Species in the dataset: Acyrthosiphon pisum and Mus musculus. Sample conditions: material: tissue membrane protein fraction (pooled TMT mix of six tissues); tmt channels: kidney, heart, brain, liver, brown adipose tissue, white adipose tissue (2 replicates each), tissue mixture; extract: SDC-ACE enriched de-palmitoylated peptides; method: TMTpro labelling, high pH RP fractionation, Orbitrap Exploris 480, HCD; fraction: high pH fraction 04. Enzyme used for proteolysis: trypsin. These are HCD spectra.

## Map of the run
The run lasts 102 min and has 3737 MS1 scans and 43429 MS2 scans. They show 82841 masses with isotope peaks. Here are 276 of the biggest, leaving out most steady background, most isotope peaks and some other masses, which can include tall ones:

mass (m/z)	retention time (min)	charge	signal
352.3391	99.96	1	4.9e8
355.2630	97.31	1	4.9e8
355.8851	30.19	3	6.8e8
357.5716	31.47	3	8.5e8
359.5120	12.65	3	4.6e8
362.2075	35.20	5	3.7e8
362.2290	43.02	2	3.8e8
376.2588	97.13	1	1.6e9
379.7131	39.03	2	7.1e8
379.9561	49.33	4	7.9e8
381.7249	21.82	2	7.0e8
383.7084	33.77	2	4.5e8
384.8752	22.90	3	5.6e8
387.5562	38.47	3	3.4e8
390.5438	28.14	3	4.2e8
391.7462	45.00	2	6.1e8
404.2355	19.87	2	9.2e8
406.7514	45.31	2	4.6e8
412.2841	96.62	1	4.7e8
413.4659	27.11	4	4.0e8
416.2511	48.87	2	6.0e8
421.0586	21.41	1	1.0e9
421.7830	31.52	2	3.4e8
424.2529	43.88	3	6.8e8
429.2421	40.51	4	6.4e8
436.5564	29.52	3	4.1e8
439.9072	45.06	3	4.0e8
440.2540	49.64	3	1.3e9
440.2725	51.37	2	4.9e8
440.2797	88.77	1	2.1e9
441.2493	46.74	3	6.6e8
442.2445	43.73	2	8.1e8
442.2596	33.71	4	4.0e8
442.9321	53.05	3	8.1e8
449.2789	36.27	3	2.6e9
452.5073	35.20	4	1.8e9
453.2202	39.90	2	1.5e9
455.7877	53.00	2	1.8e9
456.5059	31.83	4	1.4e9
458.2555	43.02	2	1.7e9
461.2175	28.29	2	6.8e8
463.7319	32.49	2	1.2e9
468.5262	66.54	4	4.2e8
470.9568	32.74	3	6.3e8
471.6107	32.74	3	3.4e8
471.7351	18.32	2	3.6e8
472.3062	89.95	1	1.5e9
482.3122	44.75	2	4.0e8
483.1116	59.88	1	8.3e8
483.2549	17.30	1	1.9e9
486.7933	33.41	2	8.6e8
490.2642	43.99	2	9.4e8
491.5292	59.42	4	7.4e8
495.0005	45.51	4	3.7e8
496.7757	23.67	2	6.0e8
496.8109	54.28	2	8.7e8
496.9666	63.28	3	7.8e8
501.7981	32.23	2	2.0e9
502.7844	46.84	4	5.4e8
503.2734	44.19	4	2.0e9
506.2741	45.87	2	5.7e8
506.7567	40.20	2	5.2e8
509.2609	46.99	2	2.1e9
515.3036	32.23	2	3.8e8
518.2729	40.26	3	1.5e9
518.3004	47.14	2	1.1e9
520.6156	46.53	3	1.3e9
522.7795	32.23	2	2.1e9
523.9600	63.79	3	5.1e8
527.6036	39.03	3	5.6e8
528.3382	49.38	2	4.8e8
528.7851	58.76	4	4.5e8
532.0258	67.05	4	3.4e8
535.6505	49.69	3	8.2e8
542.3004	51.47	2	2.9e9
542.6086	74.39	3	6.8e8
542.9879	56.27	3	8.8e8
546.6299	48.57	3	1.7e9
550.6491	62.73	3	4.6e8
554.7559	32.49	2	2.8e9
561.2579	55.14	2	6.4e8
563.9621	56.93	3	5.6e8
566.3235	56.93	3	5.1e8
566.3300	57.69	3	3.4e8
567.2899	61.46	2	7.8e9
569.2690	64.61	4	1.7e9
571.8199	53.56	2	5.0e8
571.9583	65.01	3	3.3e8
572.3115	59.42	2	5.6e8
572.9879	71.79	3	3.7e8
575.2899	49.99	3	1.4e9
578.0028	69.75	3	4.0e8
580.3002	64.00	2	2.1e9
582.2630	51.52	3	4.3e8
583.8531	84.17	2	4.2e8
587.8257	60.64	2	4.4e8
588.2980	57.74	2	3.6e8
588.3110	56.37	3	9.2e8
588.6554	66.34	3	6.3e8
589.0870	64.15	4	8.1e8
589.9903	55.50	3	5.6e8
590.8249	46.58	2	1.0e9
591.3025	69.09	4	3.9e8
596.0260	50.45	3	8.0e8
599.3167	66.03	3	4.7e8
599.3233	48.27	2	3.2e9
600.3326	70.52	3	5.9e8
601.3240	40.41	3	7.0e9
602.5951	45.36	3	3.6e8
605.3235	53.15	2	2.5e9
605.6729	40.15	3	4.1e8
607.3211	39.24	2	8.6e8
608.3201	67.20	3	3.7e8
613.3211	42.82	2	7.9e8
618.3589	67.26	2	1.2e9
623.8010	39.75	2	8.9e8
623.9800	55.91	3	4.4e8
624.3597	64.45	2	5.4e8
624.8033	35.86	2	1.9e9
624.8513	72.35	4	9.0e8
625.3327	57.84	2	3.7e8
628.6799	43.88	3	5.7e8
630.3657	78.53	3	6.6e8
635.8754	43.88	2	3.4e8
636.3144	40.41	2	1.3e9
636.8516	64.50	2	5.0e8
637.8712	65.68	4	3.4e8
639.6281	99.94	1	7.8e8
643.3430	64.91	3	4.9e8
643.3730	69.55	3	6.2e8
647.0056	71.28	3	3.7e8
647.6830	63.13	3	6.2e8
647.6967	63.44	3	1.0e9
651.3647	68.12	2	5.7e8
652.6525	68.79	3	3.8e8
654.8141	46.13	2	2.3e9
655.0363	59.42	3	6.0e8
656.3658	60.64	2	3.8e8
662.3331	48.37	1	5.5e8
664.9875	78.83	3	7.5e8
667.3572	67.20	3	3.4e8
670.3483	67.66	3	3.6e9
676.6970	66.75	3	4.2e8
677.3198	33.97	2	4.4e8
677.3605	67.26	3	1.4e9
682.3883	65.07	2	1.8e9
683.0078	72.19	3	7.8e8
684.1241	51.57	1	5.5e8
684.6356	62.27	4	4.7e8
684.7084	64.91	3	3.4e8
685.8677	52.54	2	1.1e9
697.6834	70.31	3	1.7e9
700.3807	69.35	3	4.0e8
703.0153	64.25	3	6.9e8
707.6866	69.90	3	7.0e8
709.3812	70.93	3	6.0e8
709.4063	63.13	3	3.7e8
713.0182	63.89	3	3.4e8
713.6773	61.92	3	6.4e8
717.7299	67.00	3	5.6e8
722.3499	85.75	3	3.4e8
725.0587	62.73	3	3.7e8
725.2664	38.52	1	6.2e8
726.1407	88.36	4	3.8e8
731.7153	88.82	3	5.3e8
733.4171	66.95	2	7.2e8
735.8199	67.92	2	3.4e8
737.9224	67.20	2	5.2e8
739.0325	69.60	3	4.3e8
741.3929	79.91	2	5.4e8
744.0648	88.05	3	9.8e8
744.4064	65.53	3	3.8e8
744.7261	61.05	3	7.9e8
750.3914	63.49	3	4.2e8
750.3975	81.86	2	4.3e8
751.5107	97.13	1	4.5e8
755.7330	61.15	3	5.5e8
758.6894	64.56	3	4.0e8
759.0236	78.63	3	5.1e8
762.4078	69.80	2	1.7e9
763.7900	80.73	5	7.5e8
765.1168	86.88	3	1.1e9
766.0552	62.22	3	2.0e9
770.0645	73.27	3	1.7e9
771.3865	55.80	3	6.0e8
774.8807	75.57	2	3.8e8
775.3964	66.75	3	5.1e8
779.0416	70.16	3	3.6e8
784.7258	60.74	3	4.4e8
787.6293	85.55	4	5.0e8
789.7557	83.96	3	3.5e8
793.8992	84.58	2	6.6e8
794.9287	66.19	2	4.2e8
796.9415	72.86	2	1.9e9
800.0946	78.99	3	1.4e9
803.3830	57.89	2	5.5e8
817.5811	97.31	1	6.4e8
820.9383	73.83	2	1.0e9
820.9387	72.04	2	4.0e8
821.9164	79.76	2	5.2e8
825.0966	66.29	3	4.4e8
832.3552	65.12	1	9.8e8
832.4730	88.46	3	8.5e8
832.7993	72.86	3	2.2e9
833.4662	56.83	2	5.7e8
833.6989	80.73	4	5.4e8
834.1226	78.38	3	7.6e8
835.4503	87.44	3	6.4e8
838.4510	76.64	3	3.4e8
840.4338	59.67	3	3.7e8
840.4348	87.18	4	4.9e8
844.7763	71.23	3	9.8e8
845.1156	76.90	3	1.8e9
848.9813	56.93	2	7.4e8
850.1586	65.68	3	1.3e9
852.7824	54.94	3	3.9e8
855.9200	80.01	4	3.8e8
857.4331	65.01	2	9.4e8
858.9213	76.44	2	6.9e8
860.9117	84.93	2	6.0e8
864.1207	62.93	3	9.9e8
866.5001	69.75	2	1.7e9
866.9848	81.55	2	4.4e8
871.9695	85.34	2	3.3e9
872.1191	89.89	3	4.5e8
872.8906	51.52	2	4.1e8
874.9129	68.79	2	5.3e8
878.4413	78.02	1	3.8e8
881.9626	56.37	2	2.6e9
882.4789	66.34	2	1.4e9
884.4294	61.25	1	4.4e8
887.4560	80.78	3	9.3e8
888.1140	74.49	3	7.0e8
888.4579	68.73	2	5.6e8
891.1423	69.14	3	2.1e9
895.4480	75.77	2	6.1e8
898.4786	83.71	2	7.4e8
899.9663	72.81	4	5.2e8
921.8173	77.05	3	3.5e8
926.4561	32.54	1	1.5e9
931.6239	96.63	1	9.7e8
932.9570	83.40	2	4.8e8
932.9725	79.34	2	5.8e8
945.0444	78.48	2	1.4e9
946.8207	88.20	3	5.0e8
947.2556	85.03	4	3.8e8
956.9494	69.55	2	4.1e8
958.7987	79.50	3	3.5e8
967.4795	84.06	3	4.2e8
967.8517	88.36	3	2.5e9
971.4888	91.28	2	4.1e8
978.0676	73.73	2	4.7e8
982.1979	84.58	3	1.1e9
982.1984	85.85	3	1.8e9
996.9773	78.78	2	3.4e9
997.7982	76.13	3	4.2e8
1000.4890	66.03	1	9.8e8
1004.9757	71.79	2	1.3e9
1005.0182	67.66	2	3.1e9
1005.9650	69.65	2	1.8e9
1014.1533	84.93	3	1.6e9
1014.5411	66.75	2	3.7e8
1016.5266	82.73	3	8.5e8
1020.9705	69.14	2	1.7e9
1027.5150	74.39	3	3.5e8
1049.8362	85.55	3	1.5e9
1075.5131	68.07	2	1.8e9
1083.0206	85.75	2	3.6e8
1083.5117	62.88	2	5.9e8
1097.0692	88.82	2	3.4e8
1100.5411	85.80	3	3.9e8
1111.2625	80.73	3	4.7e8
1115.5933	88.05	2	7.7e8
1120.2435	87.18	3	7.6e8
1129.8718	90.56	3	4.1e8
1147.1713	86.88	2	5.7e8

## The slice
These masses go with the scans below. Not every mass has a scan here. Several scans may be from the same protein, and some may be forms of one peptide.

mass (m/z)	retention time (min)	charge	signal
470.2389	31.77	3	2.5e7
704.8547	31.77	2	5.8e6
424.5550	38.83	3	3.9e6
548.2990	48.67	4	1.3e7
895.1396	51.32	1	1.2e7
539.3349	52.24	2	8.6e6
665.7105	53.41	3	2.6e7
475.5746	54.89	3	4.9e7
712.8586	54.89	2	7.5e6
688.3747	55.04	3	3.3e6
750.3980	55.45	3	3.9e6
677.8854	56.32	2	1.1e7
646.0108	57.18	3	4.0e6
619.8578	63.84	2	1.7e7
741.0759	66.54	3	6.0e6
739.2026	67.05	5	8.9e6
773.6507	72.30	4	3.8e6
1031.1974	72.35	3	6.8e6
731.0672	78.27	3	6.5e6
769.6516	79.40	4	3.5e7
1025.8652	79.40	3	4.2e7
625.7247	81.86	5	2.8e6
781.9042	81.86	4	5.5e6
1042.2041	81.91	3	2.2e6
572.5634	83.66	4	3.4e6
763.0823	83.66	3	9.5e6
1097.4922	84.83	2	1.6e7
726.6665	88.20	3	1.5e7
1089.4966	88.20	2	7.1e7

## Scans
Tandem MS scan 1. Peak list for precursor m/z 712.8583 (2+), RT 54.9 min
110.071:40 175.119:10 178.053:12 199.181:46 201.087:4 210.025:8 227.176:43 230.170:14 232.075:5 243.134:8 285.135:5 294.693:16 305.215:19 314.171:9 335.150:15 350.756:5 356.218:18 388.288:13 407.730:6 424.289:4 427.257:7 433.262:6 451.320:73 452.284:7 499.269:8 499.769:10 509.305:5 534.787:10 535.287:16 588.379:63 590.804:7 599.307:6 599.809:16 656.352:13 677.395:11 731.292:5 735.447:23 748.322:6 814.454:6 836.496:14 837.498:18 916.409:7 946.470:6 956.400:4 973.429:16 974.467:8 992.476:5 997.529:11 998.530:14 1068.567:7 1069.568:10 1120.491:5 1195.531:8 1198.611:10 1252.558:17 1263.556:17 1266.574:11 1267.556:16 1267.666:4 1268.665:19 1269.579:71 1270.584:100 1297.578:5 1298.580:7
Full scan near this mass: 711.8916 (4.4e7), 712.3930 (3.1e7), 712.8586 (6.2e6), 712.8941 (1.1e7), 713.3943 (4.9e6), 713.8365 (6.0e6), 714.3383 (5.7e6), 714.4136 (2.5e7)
Candidate: [TMTpro]-FGPAHFEC[Carbamidomethyl]R, 90%
Source protein: Titin (Ttn, A2ASS6)
Marked peaks: 110.071 immonium H | 175.119 y1 | 305.215 cleaved tag | 335.150 y2 | 407.730 b5++ | 424.289 a1 | 452.284 b1 | 509.305 b2 | 677.395 b4 | 731.292 y5-NH3 | 748.322 y5 | 814.454 b5 | 916.409 y7 | 956.400 y8-NH3 | 973.429 y8

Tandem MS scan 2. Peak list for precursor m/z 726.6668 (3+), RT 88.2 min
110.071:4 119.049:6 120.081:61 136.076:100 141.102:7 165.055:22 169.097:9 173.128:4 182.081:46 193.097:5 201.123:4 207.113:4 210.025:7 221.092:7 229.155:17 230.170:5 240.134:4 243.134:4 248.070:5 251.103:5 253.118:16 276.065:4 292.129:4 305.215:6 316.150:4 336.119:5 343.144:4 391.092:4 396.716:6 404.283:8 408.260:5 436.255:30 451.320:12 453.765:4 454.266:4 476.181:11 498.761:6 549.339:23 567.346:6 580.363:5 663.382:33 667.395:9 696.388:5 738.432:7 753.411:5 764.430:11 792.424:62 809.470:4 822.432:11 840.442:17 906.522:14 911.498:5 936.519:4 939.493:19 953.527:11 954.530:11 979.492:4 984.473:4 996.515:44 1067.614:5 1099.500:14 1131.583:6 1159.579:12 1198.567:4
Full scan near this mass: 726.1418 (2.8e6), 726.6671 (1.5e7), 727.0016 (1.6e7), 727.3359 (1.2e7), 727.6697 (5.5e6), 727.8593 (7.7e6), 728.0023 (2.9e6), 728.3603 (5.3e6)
Candidate: [TMTpro]-MINEFGYC[Carbamidomethyl]SLDYGAAY, 99%
Source protein: Titin (Ttn, A2ASS6)
Marked peaks: 120.081 immonium F | 136.076 immonium Y | 173.128 internal SL-CO | 182.081 y1 | 193.097 internal GY-CO | 201.123 internal SL | 221.092 internal GY | 248.070 internal C[Carbamidomethyl]S | 253.118 y2 | 292.129 internal YGA | 305.215 cleaved tag | 316.150 internal SLD | 336.119 internal DYG | 408.260 a1 | 436.255 b1 | 476.181 internal C[Carbamidomethyl]SLD | 549.339 b2 | 663.382 b3 | 764.430 a4 | 792.424 b4 | 911.498 a5 | 939.493 b5 | 979.492 b6-NH3 | 996.515 b6 | 1131.583 a7 | 1159.579 b7

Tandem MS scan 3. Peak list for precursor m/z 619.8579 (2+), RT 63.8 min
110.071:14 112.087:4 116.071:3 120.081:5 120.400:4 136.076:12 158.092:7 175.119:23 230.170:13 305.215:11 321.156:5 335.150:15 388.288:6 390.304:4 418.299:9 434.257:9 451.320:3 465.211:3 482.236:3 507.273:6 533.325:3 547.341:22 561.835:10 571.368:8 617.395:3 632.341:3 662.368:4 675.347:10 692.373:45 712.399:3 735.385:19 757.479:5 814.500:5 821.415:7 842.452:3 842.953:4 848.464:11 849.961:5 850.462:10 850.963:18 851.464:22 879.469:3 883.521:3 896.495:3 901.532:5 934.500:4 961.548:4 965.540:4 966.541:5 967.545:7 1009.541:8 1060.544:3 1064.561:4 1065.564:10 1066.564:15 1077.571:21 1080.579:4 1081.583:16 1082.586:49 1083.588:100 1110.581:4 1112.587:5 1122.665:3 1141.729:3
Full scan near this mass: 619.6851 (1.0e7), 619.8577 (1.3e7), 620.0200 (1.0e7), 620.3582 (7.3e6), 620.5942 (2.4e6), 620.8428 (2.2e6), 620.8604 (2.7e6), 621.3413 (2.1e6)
Candidate: [TMTpro]-LEPLGSYR, 99%
Source protein: Receptor-type tyrosine-protein phosphatase eta (Ptprj, Q64455)
Marked peaks: 112.087 immonium R-NH3 | 136.076 immonium Y | 158.092 y1-NH3 | 175.119 y1 | 305.215 cleaved tag | 321.156 y2-NH3 | 390.304 a1 | 418.299 b1 | 465.211 y4-NH3 | 482.236 y4 | 547.341 b2 | 675.347 y6-NH3 | 692.373 y6 | 757.479 b4 | 814.500 b5 | 821.415 y7 | 883.521 b6-H2O | 901.532 b6
Likely also present: [TMTpro]-EVSDLIK[TMTpro]EC[Carbamidomethyl]R [z=3] - 335.150 y2 | 533.325 b2 | 735.385 b4 | 848.464 b5 | 896.495 y4 | 961.548 b6 | 1122.665 y6

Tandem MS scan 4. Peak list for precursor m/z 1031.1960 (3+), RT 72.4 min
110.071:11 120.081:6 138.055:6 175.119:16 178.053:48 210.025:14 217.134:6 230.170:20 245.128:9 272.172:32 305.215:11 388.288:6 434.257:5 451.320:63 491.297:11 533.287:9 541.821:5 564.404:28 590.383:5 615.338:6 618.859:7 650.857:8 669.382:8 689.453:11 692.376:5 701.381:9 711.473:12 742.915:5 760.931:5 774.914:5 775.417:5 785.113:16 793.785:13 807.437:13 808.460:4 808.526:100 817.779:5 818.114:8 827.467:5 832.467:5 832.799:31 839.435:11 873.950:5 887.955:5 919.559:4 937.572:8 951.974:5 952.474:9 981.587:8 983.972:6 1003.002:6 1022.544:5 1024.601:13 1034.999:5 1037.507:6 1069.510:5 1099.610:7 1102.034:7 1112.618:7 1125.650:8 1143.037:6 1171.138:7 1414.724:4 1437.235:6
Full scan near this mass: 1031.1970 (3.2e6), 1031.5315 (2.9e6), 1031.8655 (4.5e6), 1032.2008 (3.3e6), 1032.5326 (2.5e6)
Candidate: [TMTpro]-EK[TMTpro]DTM[Oxidation]ATFEC[Carbamidomethyl]ETSEPFIK[TMTpro], 99%
Source protein: Titin (Ttn, A2ASS6)
Marked peaks: 120.081 immonium F | 217.134 internal PF-CO | 245.128 internal PF | 305.215 cleaved tag | 434.257 b1 | 451.320 y1 | 491.297 b3++ | 541.821 b4++ | 564.404 y2 | 615.338 b5++ | 650.857 b6++ | 692.376 b7-H2O++ | 701.381 b7++ | 711.473 y3 | 774.914 b8++ | 775.417 b8++ iso1 | 808.526 y4 | 839.435 b9++ | 919.559 y5-H2O | 937.572 y5 | 981.587 b3 | 983.972 b11++ | 1024.601 y6 | 1125.650 y7 | 1414.724 y9

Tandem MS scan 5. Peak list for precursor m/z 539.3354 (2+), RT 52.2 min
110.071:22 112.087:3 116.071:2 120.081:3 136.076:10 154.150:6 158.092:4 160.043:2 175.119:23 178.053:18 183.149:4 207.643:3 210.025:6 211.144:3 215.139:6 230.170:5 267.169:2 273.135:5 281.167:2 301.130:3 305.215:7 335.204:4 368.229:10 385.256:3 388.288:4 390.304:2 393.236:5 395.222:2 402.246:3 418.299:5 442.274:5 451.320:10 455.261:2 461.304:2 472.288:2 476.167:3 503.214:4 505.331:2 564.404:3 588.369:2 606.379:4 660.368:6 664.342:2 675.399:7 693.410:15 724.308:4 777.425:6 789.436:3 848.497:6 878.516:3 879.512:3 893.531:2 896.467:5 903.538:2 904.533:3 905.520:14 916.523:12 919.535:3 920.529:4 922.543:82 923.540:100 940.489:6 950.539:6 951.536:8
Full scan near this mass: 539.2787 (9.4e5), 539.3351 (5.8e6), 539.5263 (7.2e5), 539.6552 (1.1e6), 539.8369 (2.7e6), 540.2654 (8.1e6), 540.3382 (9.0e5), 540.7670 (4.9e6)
Candidate: [TMTpro]-ISTSPIR, 95%
Source protein: Titin (Ttn, A2ASS6)
Marked peaks: 112.087 immonium R-NH3 | 158.092 y1-NH3 | 175.119 y1 | 305.215 cleaved tag | 368.229 y3-NH3 | 385.256 y3 | 390.304 a1 | 418.299 b1 | 455.261 y4-NH3 | 472.288 y4 | 505.331 b2 | 588.369 b3-H2O | 606.379 b3 | 660.368 y6 | 675.399 b4-H2O | 693.410 b4

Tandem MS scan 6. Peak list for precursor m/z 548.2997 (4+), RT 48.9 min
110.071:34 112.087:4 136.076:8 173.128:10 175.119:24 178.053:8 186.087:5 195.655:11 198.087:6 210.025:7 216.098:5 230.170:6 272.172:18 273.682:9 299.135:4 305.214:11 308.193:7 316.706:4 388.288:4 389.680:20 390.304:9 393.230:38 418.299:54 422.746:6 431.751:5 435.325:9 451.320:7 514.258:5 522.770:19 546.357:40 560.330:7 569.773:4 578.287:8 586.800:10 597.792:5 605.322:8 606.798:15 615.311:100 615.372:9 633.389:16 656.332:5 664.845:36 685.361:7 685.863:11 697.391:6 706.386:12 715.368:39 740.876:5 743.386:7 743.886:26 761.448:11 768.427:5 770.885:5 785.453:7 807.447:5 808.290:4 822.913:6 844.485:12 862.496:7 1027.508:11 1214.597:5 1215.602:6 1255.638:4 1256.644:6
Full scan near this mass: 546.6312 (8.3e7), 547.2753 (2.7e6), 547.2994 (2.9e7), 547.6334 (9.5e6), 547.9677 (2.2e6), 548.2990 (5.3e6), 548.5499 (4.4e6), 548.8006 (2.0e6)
Candidate: [TMTpro]-IQSQTVGQGSDAHFRVR, 99%
Source protein: Titin (Ttn, A2ASS6)
Marked peaks: 110.071 immonium H | 112.087 immonium R-NH3 | 175.119 y1 | 186.087 internal GQ | 198.087 internal QS-H2O | 216.098 internal QS | 305.214 cleaved tag | 390.304 a1 | 393.230 y6++ | 418.299 b1 | 514.258 y9-NH3++ | 522.770 y9++ | 546.357 b2 | 560.330 y4-NH3 | 578.287 y10-NH3++ | 586.800 y10++ | 606.798 y11-NH3++ | 615.311 y11++ | 615.372 b3-H2O | 633.389 b3 | 656.332 y12-NH3++ | 664.845 y12++ | 697.391 y5-NH3 | 715.368 y13++ | 761.448 b4 | 768.427 y6-NH3 | 770.885 y14-NH3++ | 785.453 y6 | 822.913 y15++ | 844.485 b5-H2O | 862.496 b5 | 1027.508 y9-NH3

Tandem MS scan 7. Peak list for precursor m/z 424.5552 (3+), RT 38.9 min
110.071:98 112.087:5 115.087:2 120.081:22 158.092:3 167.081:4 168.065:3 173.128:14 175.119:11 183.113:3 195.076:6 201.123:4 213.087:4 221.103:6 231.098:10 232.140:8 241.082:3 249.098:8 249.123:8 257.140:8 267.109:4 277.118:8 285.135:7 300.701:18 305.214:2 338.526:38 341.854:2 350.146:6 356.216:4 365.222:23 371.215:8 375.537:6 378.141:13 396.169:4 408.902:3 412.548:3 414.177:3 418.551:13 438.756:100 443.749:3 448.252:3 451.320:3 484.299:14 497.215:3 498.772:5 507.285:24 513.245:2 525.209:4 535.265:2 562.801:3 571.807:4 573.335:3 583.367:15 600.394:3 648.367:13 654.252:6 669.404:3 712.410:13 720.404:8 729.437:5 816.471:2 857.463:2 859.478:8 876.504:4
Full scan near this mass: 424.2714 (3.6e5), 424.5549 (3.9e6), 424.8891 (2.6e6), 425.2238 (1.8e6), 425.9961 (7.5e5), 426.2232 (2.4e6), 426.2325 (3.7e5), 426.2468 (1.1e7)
Candidate: EEHFEVLRGR, 99%
Source protein: Titin (Ttn, A2ASS6)
Marked peaks: 110.071 immonium H | 112.087 immonium R-NH3 | 120.081 immonium F | 158.092 y1-NH3 | 175.119 y1 | 231.098 a2 | 232.140 y2 | 241.082 b2-H2O | 249.098 internal EH-H2O | 249.123 internal FE-CO | 257.140 internal HF-CO | 267.109 internal EH | 277.118 internal FE | 285.135 internal HF | 300.701 y5++ | 338.526 y8+++ | 356.216 y6-H2O++ | 365.222 y6++ | 371.215 y3-NH3 | 378.141 b3-H2O | 396.169 internal EHF-H2O | 414.177 internal EHF | 418.551 prec-H2O+++ | 438.756 y7++ | 484.299 y4-NH3 | 498.772 y8-NH3++ | 507.285 y8++ | 513.245 internal HFEV | 525.209 b4-H2O | 562.801 y9-H2O++ | 571.807 y9++ | 583.367 y5-NH3 | 600.394 y5 | 654.252 b5-H2O | 712.410 y6-NH3 | 729.437 y6 | 859.478 y7-NH3 | 876.504 y7

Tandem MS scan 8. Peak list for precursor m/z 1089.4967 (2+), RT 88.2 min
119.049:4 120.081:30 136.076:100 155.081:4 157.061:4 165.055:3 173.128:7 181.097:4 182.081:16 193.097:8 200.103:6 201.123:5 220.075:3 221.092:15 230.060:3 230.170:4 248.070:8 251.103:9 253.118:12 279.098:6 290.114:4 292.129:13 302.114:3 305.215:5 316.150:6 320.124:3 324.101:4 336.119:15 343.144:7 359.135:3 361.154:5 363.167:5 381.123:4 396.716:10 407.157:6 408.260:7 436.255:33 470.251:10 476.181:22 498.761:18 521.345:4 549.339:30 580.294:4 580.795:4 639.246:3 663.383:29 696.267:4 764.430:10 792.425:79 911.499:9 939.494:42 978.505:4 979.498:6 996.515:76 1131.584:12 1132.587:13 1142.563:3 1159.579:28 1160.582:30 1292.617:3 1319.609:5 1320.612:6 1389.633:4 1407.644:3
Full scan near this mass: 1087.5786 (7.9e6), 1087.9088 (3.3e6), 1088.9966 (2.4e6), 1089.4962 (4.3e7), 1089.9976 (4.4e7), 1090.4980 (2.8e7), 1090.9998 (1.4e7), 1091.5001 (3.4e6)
Same neutral mass as scan 2, at another charge and at about the same time. Recurring here: scan 2's b2, b3, b4, b5, b6, b7, y1 and y2.
Candidate: [TMTpro]-MINEFGYC[Carbamidomethyl]SLDYGAAY, 99%
Source protein: Titin (Ttn, A2ASS6)
Marked peaks: 120.081 immonium F | 136.076 immonium Y | 173.128 internal SL-CO | 182.081 y1 | 193.097 internal GY-CO | 200.103 internal GAA | 201.123 internal SL | 220.075 internal C[Carbamidomethyl]S-CO | 221.092 internal GY | 230.060 internal C[Carbamidomethyl]S-H2O | 248.070 internal C[Carbamidomethyl]S | 251.103 internal DY-CO | 253.118 y2 | 279.098 internal DY | 292.129 internal YGA | 305.215 cleaved tag | 316.150 internal SLD | 324.101 internal YC[Carbamidomethyl] | 336.119 internal DYG | 343.144 internal C[Carbamidomethyl]SL-H2O | 361.154 internal C[Carbamidomethyl]SL | 363.167 y4-H2O | 381.123 internal GYC[Carbamidomethyl] | 407.157 internal DYGA | 408.260 a1 | 436.255 b1 | 476.181 internal C[Carbamidomethyl]SLD | 521.345 a2 | 549.339 b2 | 663.383 b3 | 764.430 a4 | 792.425 b4 | 911.499 a5 | 939.494 b5 | 978.505 b6-H2O | 996.515 b6 | 1131.584 a7 | 1132.587 a7 iso1 | 1159.579 b7 | 1160.582 b7 iso1 | 1319.609 b8 | 1320.612 b8 iso1

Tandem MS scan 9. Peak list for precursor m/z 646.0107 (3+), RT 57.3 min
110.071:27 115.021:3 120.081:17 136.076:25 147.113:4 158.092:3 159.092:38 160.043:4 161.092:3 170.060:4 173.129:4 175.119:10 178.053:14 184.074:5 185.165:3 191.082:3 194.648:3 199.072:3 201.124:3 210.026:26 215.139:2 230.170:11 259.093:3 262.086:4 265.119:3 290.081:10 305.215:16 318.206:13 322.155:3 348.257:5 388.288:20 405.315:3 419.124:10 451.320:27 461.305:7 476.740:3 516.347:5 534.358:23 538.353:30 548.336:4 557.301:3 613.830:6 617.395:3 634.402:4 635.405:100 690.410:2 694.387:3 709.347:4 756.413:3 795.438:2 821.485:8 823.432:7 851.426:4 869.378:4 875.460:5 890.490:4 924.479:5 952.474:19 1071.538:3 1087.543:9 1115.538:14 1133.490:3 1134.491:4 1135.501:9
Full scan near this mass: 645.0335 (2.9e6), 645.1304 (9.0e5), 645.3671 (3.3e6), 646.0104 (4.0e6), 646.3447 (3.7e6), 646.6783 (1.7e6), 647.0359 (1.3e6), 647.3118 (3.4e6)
Candidate: TK[TMTpro]C[Carbamidomethyl]EEYWPSK[TMTpro], 99%
Source protein: Receptor-type tyrosine-protein phosphatase eta (Ptprj, Q64455)
Marked peaks: 136.076 immonium Y | 159.092 immonium W | 259.093 internal EE | 262.086 internal C[Carbamidomethyl]E-CO | 290.081 internal C[Carbamidomethyl]E | 305.215 cleaved tag | 318.206 y3++ | 419.124 internal C[Carbamidomethyl]EE | 451.320 y1 | 476.740 b5++ | 516.347 b2-H2O | 534.358 b2 | 538.353 y2 | 557.301 y6++ | 617.395 y3-H2O | 635.405 y3 | 694.387 b3 | 795.438 a4 | 821.485 y4 | 823.432 b4 | 851.426 internal K[TMTpro]C[Carbamidomethyl]EE | 924.479 a5 | 952.474 b5 | 1087.543 a6 | 1115.538 b6

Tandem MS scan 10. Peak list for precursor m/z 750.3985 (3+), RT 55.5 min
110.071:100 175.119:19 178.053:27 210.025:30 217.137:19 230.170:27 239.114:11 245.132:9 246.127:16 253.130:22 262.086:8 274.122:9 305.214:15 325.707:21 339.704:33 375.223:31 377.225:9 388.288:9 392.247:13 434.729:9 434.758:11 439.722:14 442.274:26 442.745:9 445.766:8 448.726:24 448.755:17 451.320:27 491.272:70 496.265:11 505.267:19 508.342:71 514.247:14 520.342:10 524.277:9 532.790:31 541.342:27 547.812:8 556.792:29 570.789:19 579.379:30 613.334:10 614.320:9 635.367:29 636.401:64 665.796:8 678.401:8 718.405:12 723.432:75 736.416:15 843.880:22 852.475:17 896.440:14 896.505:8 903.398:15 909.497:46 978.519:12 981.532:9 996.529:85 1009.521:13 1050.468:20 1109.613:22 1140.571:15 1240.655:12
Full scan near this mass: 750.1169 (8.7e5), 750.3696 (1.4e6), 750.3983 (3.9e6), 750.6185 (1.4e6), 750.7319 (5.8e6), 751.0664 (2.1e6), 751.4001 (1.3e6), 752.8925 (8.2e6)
Candidate: SK[TMTpro]DTC[Carbamidomethyl]IMISGESGAGK[TMTpro], 90%; else K[TMTpro]SDTC[Carbamidomethyl]IMISGESGAGK[TMTpro], 5%
Source protein: Unconventional myosin-Id (Myo1d, Q5SYD0)
Marked peaks, assuming the first: 217.137 internal IM-CO | 245.132 internal IM | 246.127 internal C[Carbamidomethyl]I-CO | 262.086 internal TC[Carbamidomethyl] | 274.122 internal C[Carbamidomethyl]I | 305.214 cleaved tag | 439.722 b5-H2O++ | 448.726 b5++ | 451.320 y1 | 496.265 b6-H2O++ | 505.267 b6++ | 508.342 y2 | 520.342 b2 | 570.789 b7++ | 579.379 y3 | 635.367 b3 | 636.401 y4 | 718.405 b4-H2O | 723.432 y5 | 736.416 b4 | 852.475 y6 | 896.440 b5 | 909.497 y7 | 978.519 y8-H2O | 996.529 y8 | 1109.613 y9 | 1140.571 b7 | 1240.655 y10

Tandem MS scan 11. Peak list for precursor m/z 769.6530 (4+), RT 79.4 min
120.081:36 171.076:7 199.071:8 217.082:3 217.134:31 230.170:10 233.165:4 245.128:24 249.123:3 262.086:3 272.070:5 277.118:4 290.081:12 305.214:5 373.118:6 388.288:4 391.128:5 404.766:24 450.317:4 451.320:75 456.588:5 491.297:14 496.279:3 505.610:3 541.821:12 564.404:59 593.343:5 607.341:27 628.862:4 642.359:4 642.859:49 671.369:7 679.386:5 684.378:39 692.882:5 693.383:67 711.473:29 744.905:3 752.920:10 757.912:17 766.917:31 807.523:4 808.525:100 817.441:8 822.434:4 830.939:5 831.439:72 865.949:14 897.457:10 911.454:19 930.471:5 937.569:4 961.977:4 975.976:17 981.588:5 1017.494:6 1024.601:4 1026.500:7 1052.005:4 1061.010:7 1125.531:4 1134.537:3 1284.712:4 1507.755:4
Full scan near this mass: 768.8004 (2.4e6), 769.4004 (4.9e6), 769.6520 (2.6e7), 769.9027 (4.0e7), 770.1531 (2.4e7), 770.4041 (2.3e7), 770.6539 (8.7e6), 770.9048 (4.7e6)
Compared with scan 4, this peptide measures about 15.98 Da lighter. Shared peaks include scan 4's b3++, b4++, y1, y2, y3, y4, y5 and y6. Moved by the same mass, divided by the ion's charge: that scan's b5++ to 607.341, b6++ to 642.859, b7++ to 693.383, b8++ to 766.917, b9++ to 831.439.
Candidate: [TMTpro]-EK[TMTpro]DTMATFEC[Carbamidomethyl]ETSEPFIK[TMTpro], 98%
Source protein: Titin (Ttn, A2ASS6)
Marked peaks: 120.081 immonium F | 199.071 internal DT-H2O | 217.082 internal DT | 217.134 internal PF-CO | 245.128 internal PF | 249.123 internal TF | 262.086 internal EC[Carbamidomethyl]-CO | 272.070 internal EC[Carbamidomethyl]-H2O | 277.118 internal FE | 290.081 internal EC[Carbamidomethyl] | 305.214 cleaved tag | 373.118 internal C[Carbamidomethyl]ET-H2O | 391.128 internal C[Carbamidomethyl]ET | 404.766 y4++ | 451.320 y1 | 491.297 b3++ | 541.821 b4++ | 564.404 y2 | 607.341 b5++ | 642.859 b6++ | 684.378 b7-H2O++ | 693.383 b7++ | 711.473 y3 | 757.912 b8-H2O++ | 766.917 b8++ | 808.525 y4 | 822.434 b9-H2O++ | 831.439 b9++ | 911.454 b10++ | 937.569 y5 | 975.976 b11++ | 981.588 b3 | 1017.494 b12-H2O++ | 1024.601 y6 | 1026.500 b12++ | 1061.010 b13-H2O++ | 1125.531 b14-H2O++ | 1134.537 b14++ | 1284.712 b6

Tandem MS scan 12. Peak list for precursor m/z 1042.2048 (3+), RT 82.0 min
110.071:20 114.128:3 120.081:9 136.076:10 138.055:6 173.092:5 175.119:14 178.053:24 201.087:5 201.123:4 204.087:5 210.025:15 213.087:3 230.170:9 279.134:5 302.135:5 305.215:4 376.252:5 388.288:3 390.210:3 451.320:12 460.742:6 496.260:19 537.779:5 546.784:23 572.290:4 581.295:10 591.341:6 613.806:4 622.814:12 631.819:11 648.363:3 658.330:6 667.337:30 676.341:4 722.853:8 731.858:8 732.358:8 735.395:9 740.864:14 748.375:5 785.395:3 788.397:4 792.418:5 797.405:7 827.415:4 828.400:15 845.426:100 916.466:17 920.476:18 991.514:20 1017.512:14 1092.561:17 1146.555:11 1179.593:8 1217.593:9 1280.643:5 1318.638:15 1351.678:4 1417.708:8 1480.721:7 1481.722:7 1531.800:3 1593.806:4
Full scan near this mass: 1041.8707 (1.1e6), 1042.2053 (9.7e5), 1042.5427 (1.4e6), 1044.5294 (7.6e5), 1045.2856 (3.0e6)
Candidate: [TMTpro]-ATNGSGQATSTAELLVTAETAPPNFSQR picked at isotope +1, 99%
Source protein: Titin (Ttn, A2ASS6)
Marked peaks: 120.081 immonium F | 173.092 internal AT | 175.119 y1 | 201.087 internal AE | 201.123 internal VT | 302.135 internal TAE | 305.215 cleaved tag | 376.252 b1 | 390.210 y3 | 591.341 b3 | 648.363 b4 | 735.395 b5 | 748.375 y6 | 792.418 b6 | 827.415 y7-H2O | 828.400 y7-NH3 | 845.426 y7 | 916.466 y8 | 920.476 b7 | 991.514 b8 | 1017.512 y9 | 1092.561 b9 | 1146.555 y10 | 1179.593 b10 | 1217.593 y11 | 1280.643 b11 | 1318.638 y12 | 1351.678 b12 | 1417.708 y13 | 1480.721 b13 | 1481.722 b13 iso1 | 1593.806 b14

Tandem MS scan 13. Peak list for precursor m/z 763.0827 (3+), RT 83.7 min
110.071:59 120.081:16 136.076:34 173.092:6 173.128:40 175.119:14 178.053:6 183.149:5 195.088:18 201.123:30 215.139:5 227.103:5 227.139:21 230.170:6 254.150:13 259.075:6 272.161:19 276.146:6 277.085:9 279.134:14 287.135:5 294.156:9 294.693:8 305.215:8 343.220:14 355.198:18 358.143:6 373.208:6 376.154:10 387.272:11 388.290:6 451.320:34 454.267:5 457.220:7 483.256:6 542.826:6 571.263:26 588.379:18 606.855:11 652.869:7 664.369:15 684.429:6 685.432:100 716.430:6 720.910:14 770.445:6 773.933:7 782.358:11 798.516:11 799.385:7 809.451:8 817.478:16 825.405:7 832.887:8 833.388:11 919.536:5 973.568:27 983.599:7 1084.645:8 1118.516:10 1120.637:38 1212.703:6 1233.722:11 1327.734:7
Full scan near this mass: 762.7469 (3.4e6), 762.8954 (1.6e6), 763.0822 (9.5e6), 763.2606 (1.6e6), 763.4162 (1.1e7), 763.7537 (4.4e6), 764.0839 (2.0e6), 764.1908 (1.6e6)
Candidate: SIATVEM[Oxidation]VIDGATGQLPHK[TMTpro], 99%
Source protein: Titin (Ttn, A2ASS6)
Marked peaks: 110.071 immonium H | 173.092 internal AT | 173.128 a2 | 201.123 b2 | 254.150 b3-H2O | 259.075 internal EM[Oxidation]-H2O | 272.161 b3 | 277.085 internal EM[Oxidation] | 287.135 internal TGQ | 294.693 y2++ | 305.215 cleaved tag | 343.220 y3++ | 355.198 b4-H2O | 358.143 internal VEM[Oxidation]-H2O | 373.208 b4 | 376.154 internal VEM[Oxidation] | 451.320 y1 | 454.267 b5-H2O | 542.826 y7++ | 588.379 y2 | 606.855 y9++ | 664.369 y10++ | 685.432 y3 | 720.910 y11++ | 770.445 y12++ | 798.516 y4 | 983.599 y6 | 1084.645 y7 | 1212.703 y9 | 1327.734 y10

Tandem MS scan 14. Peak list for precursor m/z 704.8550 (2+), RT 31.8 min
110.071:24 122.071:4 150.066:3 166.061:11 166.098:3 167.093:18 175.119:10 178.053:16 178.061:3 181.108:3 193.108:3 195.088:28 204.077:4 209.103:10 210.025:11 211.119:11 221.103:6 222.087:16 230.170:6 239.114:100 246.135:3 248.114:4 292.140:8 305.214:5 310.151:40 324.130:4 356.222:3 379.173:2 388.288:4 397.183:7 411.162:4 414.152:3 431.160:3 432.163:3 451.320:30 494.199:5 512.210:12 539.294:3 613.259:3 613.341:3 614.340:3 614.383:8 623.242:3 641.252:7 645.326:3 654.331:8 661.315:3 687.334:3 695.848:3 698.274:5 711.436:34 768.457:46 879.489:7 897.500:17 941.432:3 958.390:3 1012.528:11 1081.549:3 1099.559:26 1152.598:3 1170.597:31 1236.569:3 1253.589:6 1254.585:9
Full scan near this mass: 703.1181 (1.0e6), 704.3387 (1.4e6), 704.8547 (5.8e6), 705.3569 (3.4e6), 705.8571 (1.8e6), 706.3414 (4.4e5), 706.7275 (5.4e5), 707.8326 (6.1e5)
Candidate: THASDEGPYK[TMTpro], 99%
Source protein: Titin (Ttn, A2ASS6)
Marked peaks: 110.071 immonium H | 181.108 internal HA-CO | 209.103 internal HA | 211.119 a2 | 221.103 b2-H2O | 239.114 b2 | 292.140 b3-H2O | 305.214 cleaved tag | 310.151 b3 | 379.173 b4-H2O | 397.183 b4 | 411.162 internal HASD | 451.320 y1 | 494.199 b5-H2O | 512.210 b5 | 613.259 a6 | 614.383 y2 | 623.242 b6-H2O | 641.252 b6 | 645.326 y9-H2O++ | 654.331 y9++ | 695.848 prec-H2O++ | 698.274 b7 | 711.436 y3 | 768.457 y4 | 879.489 y5-H2O | 897.500 y5 | 958.390 b9 | 1012.528 y6 | 1081.549 y7-H2O | 1099.559 y7 | 1170.597 y8

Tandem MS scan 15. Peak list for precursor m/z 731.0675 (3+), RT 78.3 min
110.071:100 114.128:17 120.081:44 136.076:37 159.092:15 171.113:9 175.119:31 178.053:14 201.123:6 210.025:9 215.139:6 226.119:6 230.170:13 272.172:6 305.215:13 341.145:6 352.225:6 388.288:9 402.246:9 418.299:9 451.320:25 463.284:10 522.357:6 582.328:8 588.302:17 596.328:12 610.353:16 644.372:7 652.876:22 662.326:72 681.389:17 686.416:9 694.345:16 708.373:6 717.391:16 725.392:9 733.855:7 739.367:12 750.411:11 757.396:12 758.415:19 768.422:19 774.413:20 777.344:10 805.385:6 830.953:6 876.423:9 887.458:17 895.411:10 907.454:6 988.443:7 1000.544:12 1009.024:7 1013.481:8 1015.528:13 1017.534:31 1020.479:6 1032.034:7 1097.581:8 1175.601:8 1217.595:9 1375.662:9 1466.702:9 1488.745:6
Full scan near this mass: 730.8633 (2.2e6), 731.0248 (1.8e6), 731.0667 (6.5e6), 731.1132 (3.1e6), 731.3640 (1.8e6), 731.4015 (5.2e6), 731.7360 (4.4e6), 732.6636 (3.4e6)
Candidate: [TMTpro]-RLELGTGC[Carbamidomethyl]LENLENLR, 99%
Source protein: CD180 antigen (Cd180, Q62192)
Marked peaks: 175.119 y1 | 305.215 cleaved tag | 352.225 b3++ | 402.246 y3 | 596.328 b8++ | 644.372 y5 | 686.416 b3-NH3 | 717.391 b10++ | 725.392 prec-NH3+++ | 758.415 y6 | 774.413 b11++ | 830.953 b12++ | 887.458 y7 | 1000.544 y8 | 1217.595 y10 | 1375.662 y12 | 1488.745 y13

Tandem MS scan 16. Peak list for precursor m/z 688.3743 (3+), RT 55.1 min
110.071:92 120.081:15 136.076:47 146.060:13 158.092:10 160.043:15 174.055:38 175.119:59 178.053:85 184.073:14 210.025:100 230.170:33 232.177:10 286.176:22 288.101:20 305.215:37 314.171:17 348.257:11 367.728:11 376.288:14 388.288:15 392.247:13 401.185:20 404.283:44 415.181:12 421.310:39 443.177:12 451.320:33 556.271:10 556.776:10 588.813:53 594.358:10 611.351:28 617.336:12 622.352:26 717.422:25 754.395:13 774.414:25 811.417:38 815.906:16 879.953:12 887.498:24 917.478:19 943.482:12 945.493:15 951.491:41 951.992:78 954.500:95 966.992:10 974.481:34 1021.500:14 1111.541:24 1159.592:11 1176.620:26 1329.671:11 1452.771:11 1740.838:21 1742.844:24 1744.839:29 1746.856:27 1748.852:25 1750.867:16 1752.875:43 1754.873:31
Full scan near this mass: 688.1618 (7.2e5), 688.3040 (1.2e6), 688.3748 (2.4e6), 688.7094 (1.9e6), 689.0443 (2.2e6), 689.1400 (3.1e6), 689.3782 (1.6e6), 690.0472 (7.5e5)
Candidate: [TMTpro]-SVSRPTEDLYC[Carbamidomethyl]K[TMTpro], 99%
Source protein: Laminin subunit alpha-5 (Lama5, Q61001)
Marked peaks: 136.076 immonium Y | 305.215 cleaved tag | 367.728 b4++ | 392.247 b1 | 451.320 y1 | 588.813 b8++ | 611.351 y2 | 717.422 b4-NH3 | 774.414 y3 | 887.498 y4 | 1159.592 b8-NH3 | 1176.620 b8 | 1329.671 y8 | 1452.771 b10

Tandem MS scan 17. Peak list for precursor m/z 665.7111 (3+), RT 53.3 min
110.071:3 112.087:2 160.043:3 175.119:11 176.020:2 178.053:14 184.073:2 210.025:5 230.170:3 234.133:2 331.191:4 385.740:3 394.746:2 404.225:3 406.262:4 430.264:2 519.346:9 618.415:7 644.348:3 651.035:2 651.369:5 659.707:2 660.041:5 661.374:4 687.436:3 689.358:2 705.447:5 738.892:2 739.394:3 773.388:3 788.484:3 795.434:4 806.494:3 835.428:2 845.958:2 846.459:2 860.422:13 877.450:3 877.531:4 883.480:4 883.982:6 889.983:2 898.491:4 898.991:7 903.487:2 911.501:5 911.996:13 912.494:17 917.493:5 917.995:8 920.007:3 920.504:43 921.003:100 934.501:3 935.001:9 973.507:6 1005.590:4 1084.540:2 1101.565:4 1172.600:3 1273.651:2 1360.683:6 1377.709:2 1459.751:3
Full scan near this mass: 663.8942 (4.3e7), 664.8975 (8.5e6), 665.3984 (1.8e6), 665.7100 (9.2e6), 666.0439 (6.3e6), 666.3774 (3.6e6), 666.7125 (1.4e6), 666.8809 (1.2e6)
Candidate: [TMTpro]-TIVSTAQISETRQTR, 99%
Source protein: Titin (Ttn, A2ASS6)
Marked peaks: 112.087 immonium R-NH3 | 175.119 y1 | 331.191 y5++ | 404.225 y3 | 406.262 b1 | 519.346 b2 | 618.415 b3 | 644.348 y5-NH3 | 659.707 prec-H2O+++ | 660.041 prec-NH3+++ | 661.374 y5 | 687.436 b4-H2O | 689.358 y12++ | 705.447 b4 | 738.892 y13++ | 739.394 y13++ iso1 | 773.388 y6-NH3 | 788.484 b5-H2O | 795.434 y14++ | 806.494 b5 | 860.422 y7-NH3 | 877.450 y7 | 877.531 b6 | 973.507 y8-NH3 | 1005.590 b7 | 1101.565 y9-NH3 | 1172.600 y10-NH3 | 1273.651 y11-NH3 | 1360.683 y12-NH3 | 1377.709 y12 | 1459.751 y13-NH3

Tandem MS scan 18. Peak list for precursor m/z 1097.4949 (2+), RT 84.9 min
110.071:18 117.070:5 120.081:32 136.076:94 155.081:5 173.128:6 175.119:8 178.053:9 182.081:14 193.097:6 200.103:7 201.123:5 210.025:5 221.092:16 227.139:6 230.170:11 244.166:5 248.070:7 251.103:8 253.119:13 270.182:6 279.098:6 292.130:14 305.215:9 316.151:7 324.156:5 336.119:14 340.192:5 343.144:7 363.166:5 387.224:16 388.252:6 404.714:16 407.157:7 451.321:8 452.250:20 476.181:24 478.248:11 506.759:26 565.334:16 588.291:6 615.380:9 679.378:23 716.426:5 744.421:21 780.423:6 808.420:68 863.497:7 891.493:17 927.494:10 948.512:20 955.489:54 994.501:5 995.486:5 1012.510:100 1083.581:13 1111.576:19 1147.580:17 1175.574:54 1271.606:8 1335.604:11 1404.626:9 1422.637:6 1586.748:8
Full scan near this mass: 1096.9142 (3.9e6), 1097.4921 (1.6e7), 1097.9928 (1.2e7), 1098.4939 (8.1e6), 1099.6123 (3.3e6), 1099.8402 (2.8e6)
Compared with scan 8, the neutral mass is about 16.00 Da heavier. The peaks in common include that scan's y1 and y2. Moved by the same mass: that scan's b1 to 452.250, b2 to 565.334, b3 to 679.378, b4 to 808.420, b5 to 955.489.
Candidate: [TMTpro]-M[Oxidation]INEFGYC[Carbamidomethyl]SLDYGAAY, 99%
Source protein: Titin (Ttn, A2ASS6)
Marked peaks: 120.081 immonium F | 136.076 immonium Y | 173.128 internal SL-CO | 182.081 y1 | 193.097 internal GY-CO | 200.103 internal GAA | 201.123 internal SL | 221.092 internal GY | 248.070 internal C[Carbamidomethyl]S | 251.103 internal DY-CO | 253.119 y2 | 279.098 internal DY | 292.130 internal YGA | 305.215 cleaved tag | 316.151 internal SLD | 324.156 y3 | 336.119 internal DYG | 363.166 y4-H2O | 407.157 internal DYGA | 452.250 b1 | 476.181 internal C[Carbamidomethyl]SLD | 565.334 b2 | 615.380 b3-CH4SO | 679.378 b3 | 744.421 b4-CH4SO | 780.423 a4 | 808.420 b4 | 891.493 b5-CH4SO | 927.494 a5 | 948.512 b6-CH4SO | 955.489 b5 | 994.501 b6-H2O | 995.486 b6-NH3 | 1012.510 b6 | 1111.576 b7-CH4SO | 1147.580 a7 | 1175.574 b7 | 1271.606 b8-CH4SO | 1335.604 b8 | 1404.626 b9-H2O | 1422.637 b9 | 1586.748 b11-CH4SO

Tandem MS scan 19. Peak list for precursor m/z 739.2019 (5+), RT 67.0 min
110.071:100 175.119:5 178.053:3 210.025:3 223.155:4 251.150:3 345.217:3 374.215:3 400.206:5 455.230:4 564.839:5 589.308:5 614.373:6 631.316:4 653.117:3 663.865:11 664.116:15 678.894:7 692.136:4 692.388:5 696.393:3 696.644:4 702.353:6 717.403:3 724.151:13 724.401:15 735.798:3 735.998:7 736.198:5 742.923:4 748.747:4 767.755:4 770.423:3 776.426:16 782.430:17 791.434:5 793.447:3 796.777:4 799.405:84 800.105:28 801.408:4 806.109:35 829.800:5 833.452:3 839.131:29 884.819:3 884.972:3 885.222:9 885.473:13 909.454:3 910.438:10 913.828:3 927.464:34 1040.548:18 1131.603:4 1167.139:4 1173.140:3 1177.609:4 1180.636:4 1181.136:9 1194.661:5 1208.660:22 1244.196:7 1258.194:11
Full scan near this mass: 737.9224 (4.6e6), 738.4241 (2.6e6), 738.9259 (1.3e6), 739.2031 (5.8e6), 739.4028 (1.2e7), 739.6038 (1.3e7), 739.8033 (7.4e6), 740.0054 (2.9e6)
Candidate: [TMTpro]-VREPAISAVEQTAQRTTTTAVHIQPAQEQAR, 99%
Source protein: Titin (Ttn, A2ASS6)
Marked peaks: 110.071 immonium H | 175.119 y1 | 223.155 internal HI-CO | 251.150 internal HI | 345.217 b3++ | 374.215 y3 | 400.206 y7++ | 455.230 y8-H2O++ | 564.839 b8++ | 589.308 y10++ | 614.373 b9++ | 631.316 y5 | 678.894 b10++ | 702.353 y6 | 735.798 prec-NH3^5 | 735.998 prec-NH3^5 iso1 | 736.198 prec-NH3^5 iso2 | 742.923 b11++ | 748.747 b18+++ | 782.430 b19+++ | 793.447 b12++ | 799.405 y7 | 806.109 b20+++ | 839.131 b21+++ | 884.819 b22+++ | 909.454 y8-H2O | 910.438 y8-NH3 | 927.464 y8 | 1040.548 y9 | 1173.140 b19++ | 1177.609 y10 | 1208.660 b20++ | 1258.194 b21++

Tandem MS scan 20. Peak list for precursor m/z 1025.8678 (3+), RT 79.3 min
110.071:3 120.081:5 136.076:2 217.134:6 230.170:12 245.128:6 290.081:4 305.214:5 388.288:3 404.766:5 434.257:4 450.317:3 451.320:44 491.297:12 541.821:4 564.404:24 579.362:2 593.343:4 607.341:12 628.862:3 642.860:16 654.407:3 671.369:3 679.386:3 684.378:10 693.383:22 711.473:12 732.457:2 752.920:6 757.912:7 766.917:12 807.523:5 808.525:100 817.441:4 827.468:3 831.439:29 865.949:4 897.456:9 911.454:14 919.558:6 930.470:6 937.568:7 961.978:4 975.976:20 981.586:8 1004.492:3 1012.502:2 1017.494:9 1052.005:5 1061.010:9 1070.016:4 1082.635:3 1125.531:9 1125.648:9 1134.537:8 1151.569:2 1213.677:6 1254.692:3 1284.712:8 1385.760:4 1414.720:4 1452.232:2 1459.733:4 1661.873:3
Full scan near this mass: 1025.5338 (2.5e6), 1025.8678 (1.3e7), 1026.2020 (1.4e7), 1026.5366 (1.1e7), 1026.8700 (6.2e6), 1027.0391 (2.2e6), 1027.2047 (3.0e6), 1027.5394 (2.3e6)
The same neutral mass as scan 11, in a different charge state and at about the same time. Recurring here: scan 11's b11++, b14++, y1, y2, y3, y4, y4++ and y5.
Candidate: [TMTpro]-EK[TMTpro]DTMATFEC[Carbamidomethyl]ETSEPFIK[TMTpro], 99%
Source protein: Titin (Ttn, A2ASS6)
Marked peaks: 120.081 immonium F | 217.134 internal PF-CO | 245.128 internal PF | 290.081 internal EC[Carbamidomethyl] | 305.214 cleaved tag | 404.766 y4++ | 434.257 b1 | 451.320 y1 | 491.297 b3++ | 541.821 b4++ | 564.404 y2 | 607.341 b5++ | 642.860 b6++ | 684.378 b7-H2O++ | 693.383 b7++ | 711.473 y3 | 757.912 b8-H2O++ | 766.917 b8++ | 808.525 y4 | 831.439 b9++ | 911.454 b10++ | 919.558 y5-H2O | 937.568 y5 | 975.976 b11++ | 981.586 b3 | 1017.494 b12-H2O++ | 1061.010 b13-H2O++ | 1070.016 b13++ | 1082.635 b4 | 1125.531 b14-H2O++ | 1125.648 y7 | 1134.537 b14++ | 1213.677 b5 | 1254.692 y8 | 1284.712 b6 | 1385.760 b7 | 1414.720 y9 | 1661.873 b9

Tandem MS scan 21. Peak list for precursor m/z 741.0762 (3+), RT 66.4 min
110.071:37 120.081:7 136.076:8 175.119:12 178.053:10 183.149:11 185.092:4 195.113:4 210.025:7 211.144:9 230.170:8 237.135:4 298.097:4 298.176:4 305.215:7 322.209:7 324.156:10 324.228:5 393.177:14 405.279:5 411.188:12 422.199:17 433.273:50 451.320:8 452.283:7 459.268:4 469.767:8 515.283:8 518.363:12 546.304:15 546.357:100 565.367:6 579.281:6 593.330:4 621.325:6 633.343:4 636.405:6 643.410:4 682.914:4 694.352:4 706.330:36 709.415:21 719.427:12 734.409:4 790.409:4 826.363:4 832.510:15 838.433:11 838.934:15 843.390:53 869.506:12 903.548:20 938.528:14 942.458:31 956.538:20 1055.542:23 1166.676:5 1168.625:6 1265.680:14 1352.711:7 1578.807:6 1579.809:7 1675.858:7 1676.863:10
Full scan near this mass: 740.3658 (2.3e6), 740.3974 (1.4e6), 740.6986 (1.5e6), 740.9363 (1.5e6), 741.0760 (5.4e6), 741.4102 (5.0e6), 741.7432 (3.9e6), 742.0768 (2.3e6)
Candidate: [TMTpro]-QIPPESPILVHC[Carbamidomethyl]SAGVGR, 99%
Source protein: Receptor-type tyrosine-protein phosphatase eta (Ptprj, Q64455)
Marked peaks: 110.071 immonium H | 175.119 y1 | 183.149 internal IP-CO | 185.092 internal SP | 195.113 internal PP | 211.144 internal IP | 237.135 internal VH | 298.097 internal HC[Carbamidomethyl] | 298.176 internal SPI | 305.215 cleaved tag | 324.156 internal PPE | 324.228 internal PIL | 405.279 a1 | 411.188 internal PPES | 422.199 y8++ | 433.273 b1 | 459.268 y5 | 518.363 a2 | 546.304 y6 | 546.357 b2 | 621.325 internal PPESPI | 633.343 y12++ | 643.410 b3 | 706.330 y7 | 826.363 y8-NH3 | 838.433 y16++ | 838.934 y16++ iso1 | 843.390 y8 | 869.506 b5 | 938.528 b6-H2O | 942.458 y9 | 956.538 b6 | 1055.542 y10 | 1166.676 b8 | 1168.625 y11 | 1265.680 y12 | 1352.711 y13 | 1578.807 y15 | 1579.809 y15 iso1 | 1675.858 y16 | 1676.863 y16 iso1

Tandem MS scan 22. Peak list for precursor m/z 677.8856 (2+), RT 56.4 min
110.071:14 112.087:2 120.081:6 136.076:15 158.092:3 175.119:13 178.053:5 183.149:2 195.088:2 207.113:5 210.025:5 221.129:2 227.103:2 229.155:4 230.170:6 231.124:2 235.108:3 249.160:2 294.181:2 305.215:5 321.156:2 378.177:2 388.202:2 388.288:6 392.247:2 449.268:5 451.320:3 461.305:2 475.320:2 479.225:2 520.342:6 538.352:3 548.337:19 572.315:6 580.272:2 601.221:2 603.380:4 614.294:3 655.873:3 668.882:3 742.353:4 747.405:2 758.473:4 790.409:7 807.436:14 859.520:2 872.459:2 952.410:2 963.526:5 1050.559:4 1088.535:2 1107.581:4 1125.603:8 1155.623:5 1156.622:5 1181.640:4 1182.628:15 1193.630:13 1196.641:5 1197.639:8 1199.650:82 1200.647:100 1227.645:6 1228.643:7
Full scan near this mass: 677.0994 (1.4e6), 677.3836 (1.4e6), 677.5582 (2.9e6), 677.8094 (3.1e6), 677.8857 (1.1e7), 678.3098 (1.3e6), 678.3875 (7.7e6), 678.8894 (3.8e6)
Candidate: [TMTpro]-SGVPLTTGYR, 99%
Source protein: Titin (Ttn, A2ASS6)
Marked peaks: 112.087 immonium R-NH3 | 136.076 immonium Y | 158.092 y1-NH3 | 175.119 y1 | 305.215 cleaved tag | 321.156 y2-NH3 | 378.177 y3-NH3 | 392.247 b1 | 449.268 b2 | 479.225 y4-NH3 | 520.342 a3 | 548.337 b3 | 580.272 y5-NH3 | 668.882 prec-H2O++ | 758.473 b5 | 790.409 y7-NH3 | 807.436 y7 | 859.520 b6 | 963.526 y9

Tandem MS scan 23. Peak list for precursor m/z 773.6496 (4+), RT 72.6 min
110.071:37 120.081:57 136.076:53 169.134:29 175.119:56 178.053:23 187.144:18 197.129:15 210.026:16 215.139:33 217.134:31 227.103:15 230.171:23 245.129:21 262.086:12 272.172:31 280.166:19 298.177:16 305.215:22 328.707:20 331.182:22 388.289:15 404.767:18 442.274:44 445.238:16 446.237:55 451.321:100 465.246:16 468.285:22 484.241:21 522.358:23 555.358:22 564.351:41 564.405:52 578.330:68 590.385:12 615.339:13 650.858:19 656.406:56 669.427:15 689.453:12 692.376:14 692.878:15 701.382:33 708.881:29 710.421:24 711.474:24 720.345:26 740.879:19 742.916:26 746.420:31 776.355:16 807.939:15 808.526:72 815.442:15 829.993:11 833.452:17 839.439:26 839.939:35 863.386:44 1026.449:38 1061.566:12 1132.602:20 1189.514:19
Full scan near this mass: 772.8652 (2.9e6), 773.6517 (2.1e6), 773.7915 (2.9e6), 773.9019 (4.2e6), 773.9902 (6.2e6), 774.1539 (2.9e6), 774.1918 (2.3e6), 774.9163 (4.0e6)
The same neutral mass as scan 4, in a different charge state and at about the same time. The peaks in common include that scan's b5++, b6++, b7++, b9++, y1, y2, y3 and y4.
Candidate: [TMTpro]-EK[TMTpro]DTM[Oxidation]ATFEC[Carbamidomethyl]ETSEPFIK[TMTpro], 90%
Source protein: Titin (Ttn, A2ASS6)
Marked peaks: 120.081 immonium F | 305.215 cleaved tag | 404.767 y4++ | 451.321 y1 | 564.405 y2 | 615.339 b5++ | 650.858 b6++ | 692.376 b7-H2O++ | 692.878 b7-H2O++ iso1 | 701.382 b7++ | 711.474 y3 | 808.526 y4 | 839.439 b9++ | 839.939 b9++ iso1
Likely also present: [TMTpro]-C[Carbamidomethyl]IPASLDAYYSSQDPSSR [z=3] - 175.119 y1 | 446.237 y4 | 578.330 b2 | 746.420 b4 | 776.355 y7 | 833.452 b5 | 863.386 y8 | 1026.449 y9 | 1061.566 b7 | 1132.602 b8 | 1189.514 y10

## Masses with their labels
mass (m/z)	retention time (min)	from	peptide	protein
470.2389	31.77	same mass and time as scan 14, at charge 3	THASDEGPYK[TMTpro]	Ttn
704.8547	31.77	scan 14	THASDEGPYK[TMTpro]	Ttn
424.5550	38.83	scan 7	EEHFEVLRGR	Ttn
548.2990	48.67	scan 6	[TMTpro]-IQSQTVGQGSDAHFRVR	Ttn
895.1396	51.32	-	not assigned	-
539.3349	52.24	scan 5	[TMTpro]-ISTSPIR	Ttn
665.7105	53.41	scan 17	[TMTpro]-TIVSTAQISETRQTR	Ttn
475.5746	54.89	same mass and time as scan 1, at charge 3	[TMTpro]-FGPAHFEC[Carbamidomethyl]R	Ttn
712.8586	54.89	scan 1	[TMTpro]-FGPAHFEC[Carbamidomethyl]R	Ttn
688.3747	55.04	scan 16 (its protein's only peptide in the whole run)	[TMTpro]-SVSRPTEDLYC[Carbamidomethyl]K[TMTpro]	Lama5 (rests on one peptide)
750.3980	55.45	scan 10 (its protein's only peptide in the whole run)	SK[TMTpro]DTC[Carbamidomethyl]IMISGESGAGK[TMTpro]	Myo1d (rests on one peptide)
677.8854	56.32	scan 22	[TMTpro]-SGVPLTTGYR	Ttn
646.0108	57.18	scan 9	TK[TMTpro]C[Carbamidomethyl]EEYWPSK[TMTpro]	Ptprj
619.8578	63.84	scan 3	[TMTpro]-LEPLGSYR	Ptprj
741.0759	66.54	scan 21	[TMTpro]-QIPPESPILVHC[Carbamidomethyl]SAGVGR	Ptprj
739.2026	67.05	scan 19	[TMTpro]-VREPAISAVEQTAQRTTTTAVHIQPAQEQAR	Ttn
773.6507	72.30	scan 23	[TMTpro]-EK[TMTpro]DTM[Oxidation]ATFEC[Carbamidomethyl]ETSEPFIK[TMTpro]	Ttn
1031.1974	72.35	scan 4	[TMTpro]-EK[TMTpro]DTM[Oxidation]ATFEC[Carbamidomethyl]ETSEPFIK[TMTpro]	Ttn
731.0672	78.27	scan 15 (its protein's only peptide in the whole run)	[TMTpro]-RLELGTGC[Carbamidomethyl]LENLENLR	Cd180 (rests on one peptide)
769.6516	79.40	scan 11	[TMTpro]-EK[TMTpro]DTMATFEC[Carbamidomethyl]ETSEPFIK[TMTpro]	Ttn
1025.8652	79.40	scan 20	[TMTpro]-EK[TMTpro]DTMATFEC[Carbamidomethyl]ETSEPFIK[TMTpro]	Ttn
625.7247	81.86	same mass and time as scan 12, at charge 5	[TMTpro]-ATNGSGQATSTAELLVTAETAPPNFSQR picked at isotope +1	Ttn
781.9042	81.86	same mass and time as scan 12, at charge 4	[TMTpro]-ATNGSGQATSTAELLVTAETAPPNFSQR picked at isotope +1	Ttn
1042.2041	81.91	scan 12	[TMTpro]-ATNGSGQATSTAELLVTAETAPPNFSQR picked at isotope +1	Ttn
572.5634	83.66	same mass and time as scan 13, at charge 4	SIATVEM[Oxidation]VIDGATGQLPHK[TMTpro]	Ttn
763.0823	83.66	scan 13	SIATVEM[Oxidation]VIDGATGQLPHK[TMTpro]	Ttn
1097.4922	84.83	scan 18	[TMTpro]-M[Oxidation]INEFGYC[Carbamidomethyl]SLDYGAAY	Ttn
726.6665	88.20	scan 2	[TMTpro]-MINEFGYC[Carbamidomethyl]SLDYGAAY	Ttn
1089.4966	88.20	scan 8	[TMTpro]-MINEFGYC[Carbamidomethyl]SLDYGAAY	Ttn

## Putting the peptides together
- Scans 1, 2, 4, 5, 6, 7, 8, 11, 12, 13, 14, 17, 18, 19, 20, 22 and 23: 12 peptides of Titin (Ttn, A2ASS6). These scans cover residues 82-109, 206-220, 233-251, 312-318, 437-467, 916-925, 1120-1129, 1723-1731, 1759-1774, 2090-2106, 2193-2210 and 2513-2522 of its 35213 residues.
- Scans 3, 9 and 21: 3 peptides of Receptor-type tyrosine-protein phosphatase eta (Ptprj, Q64455). These scans cover residues 823-830, 1048-1057 and 1129-1146 of its 1238 residues.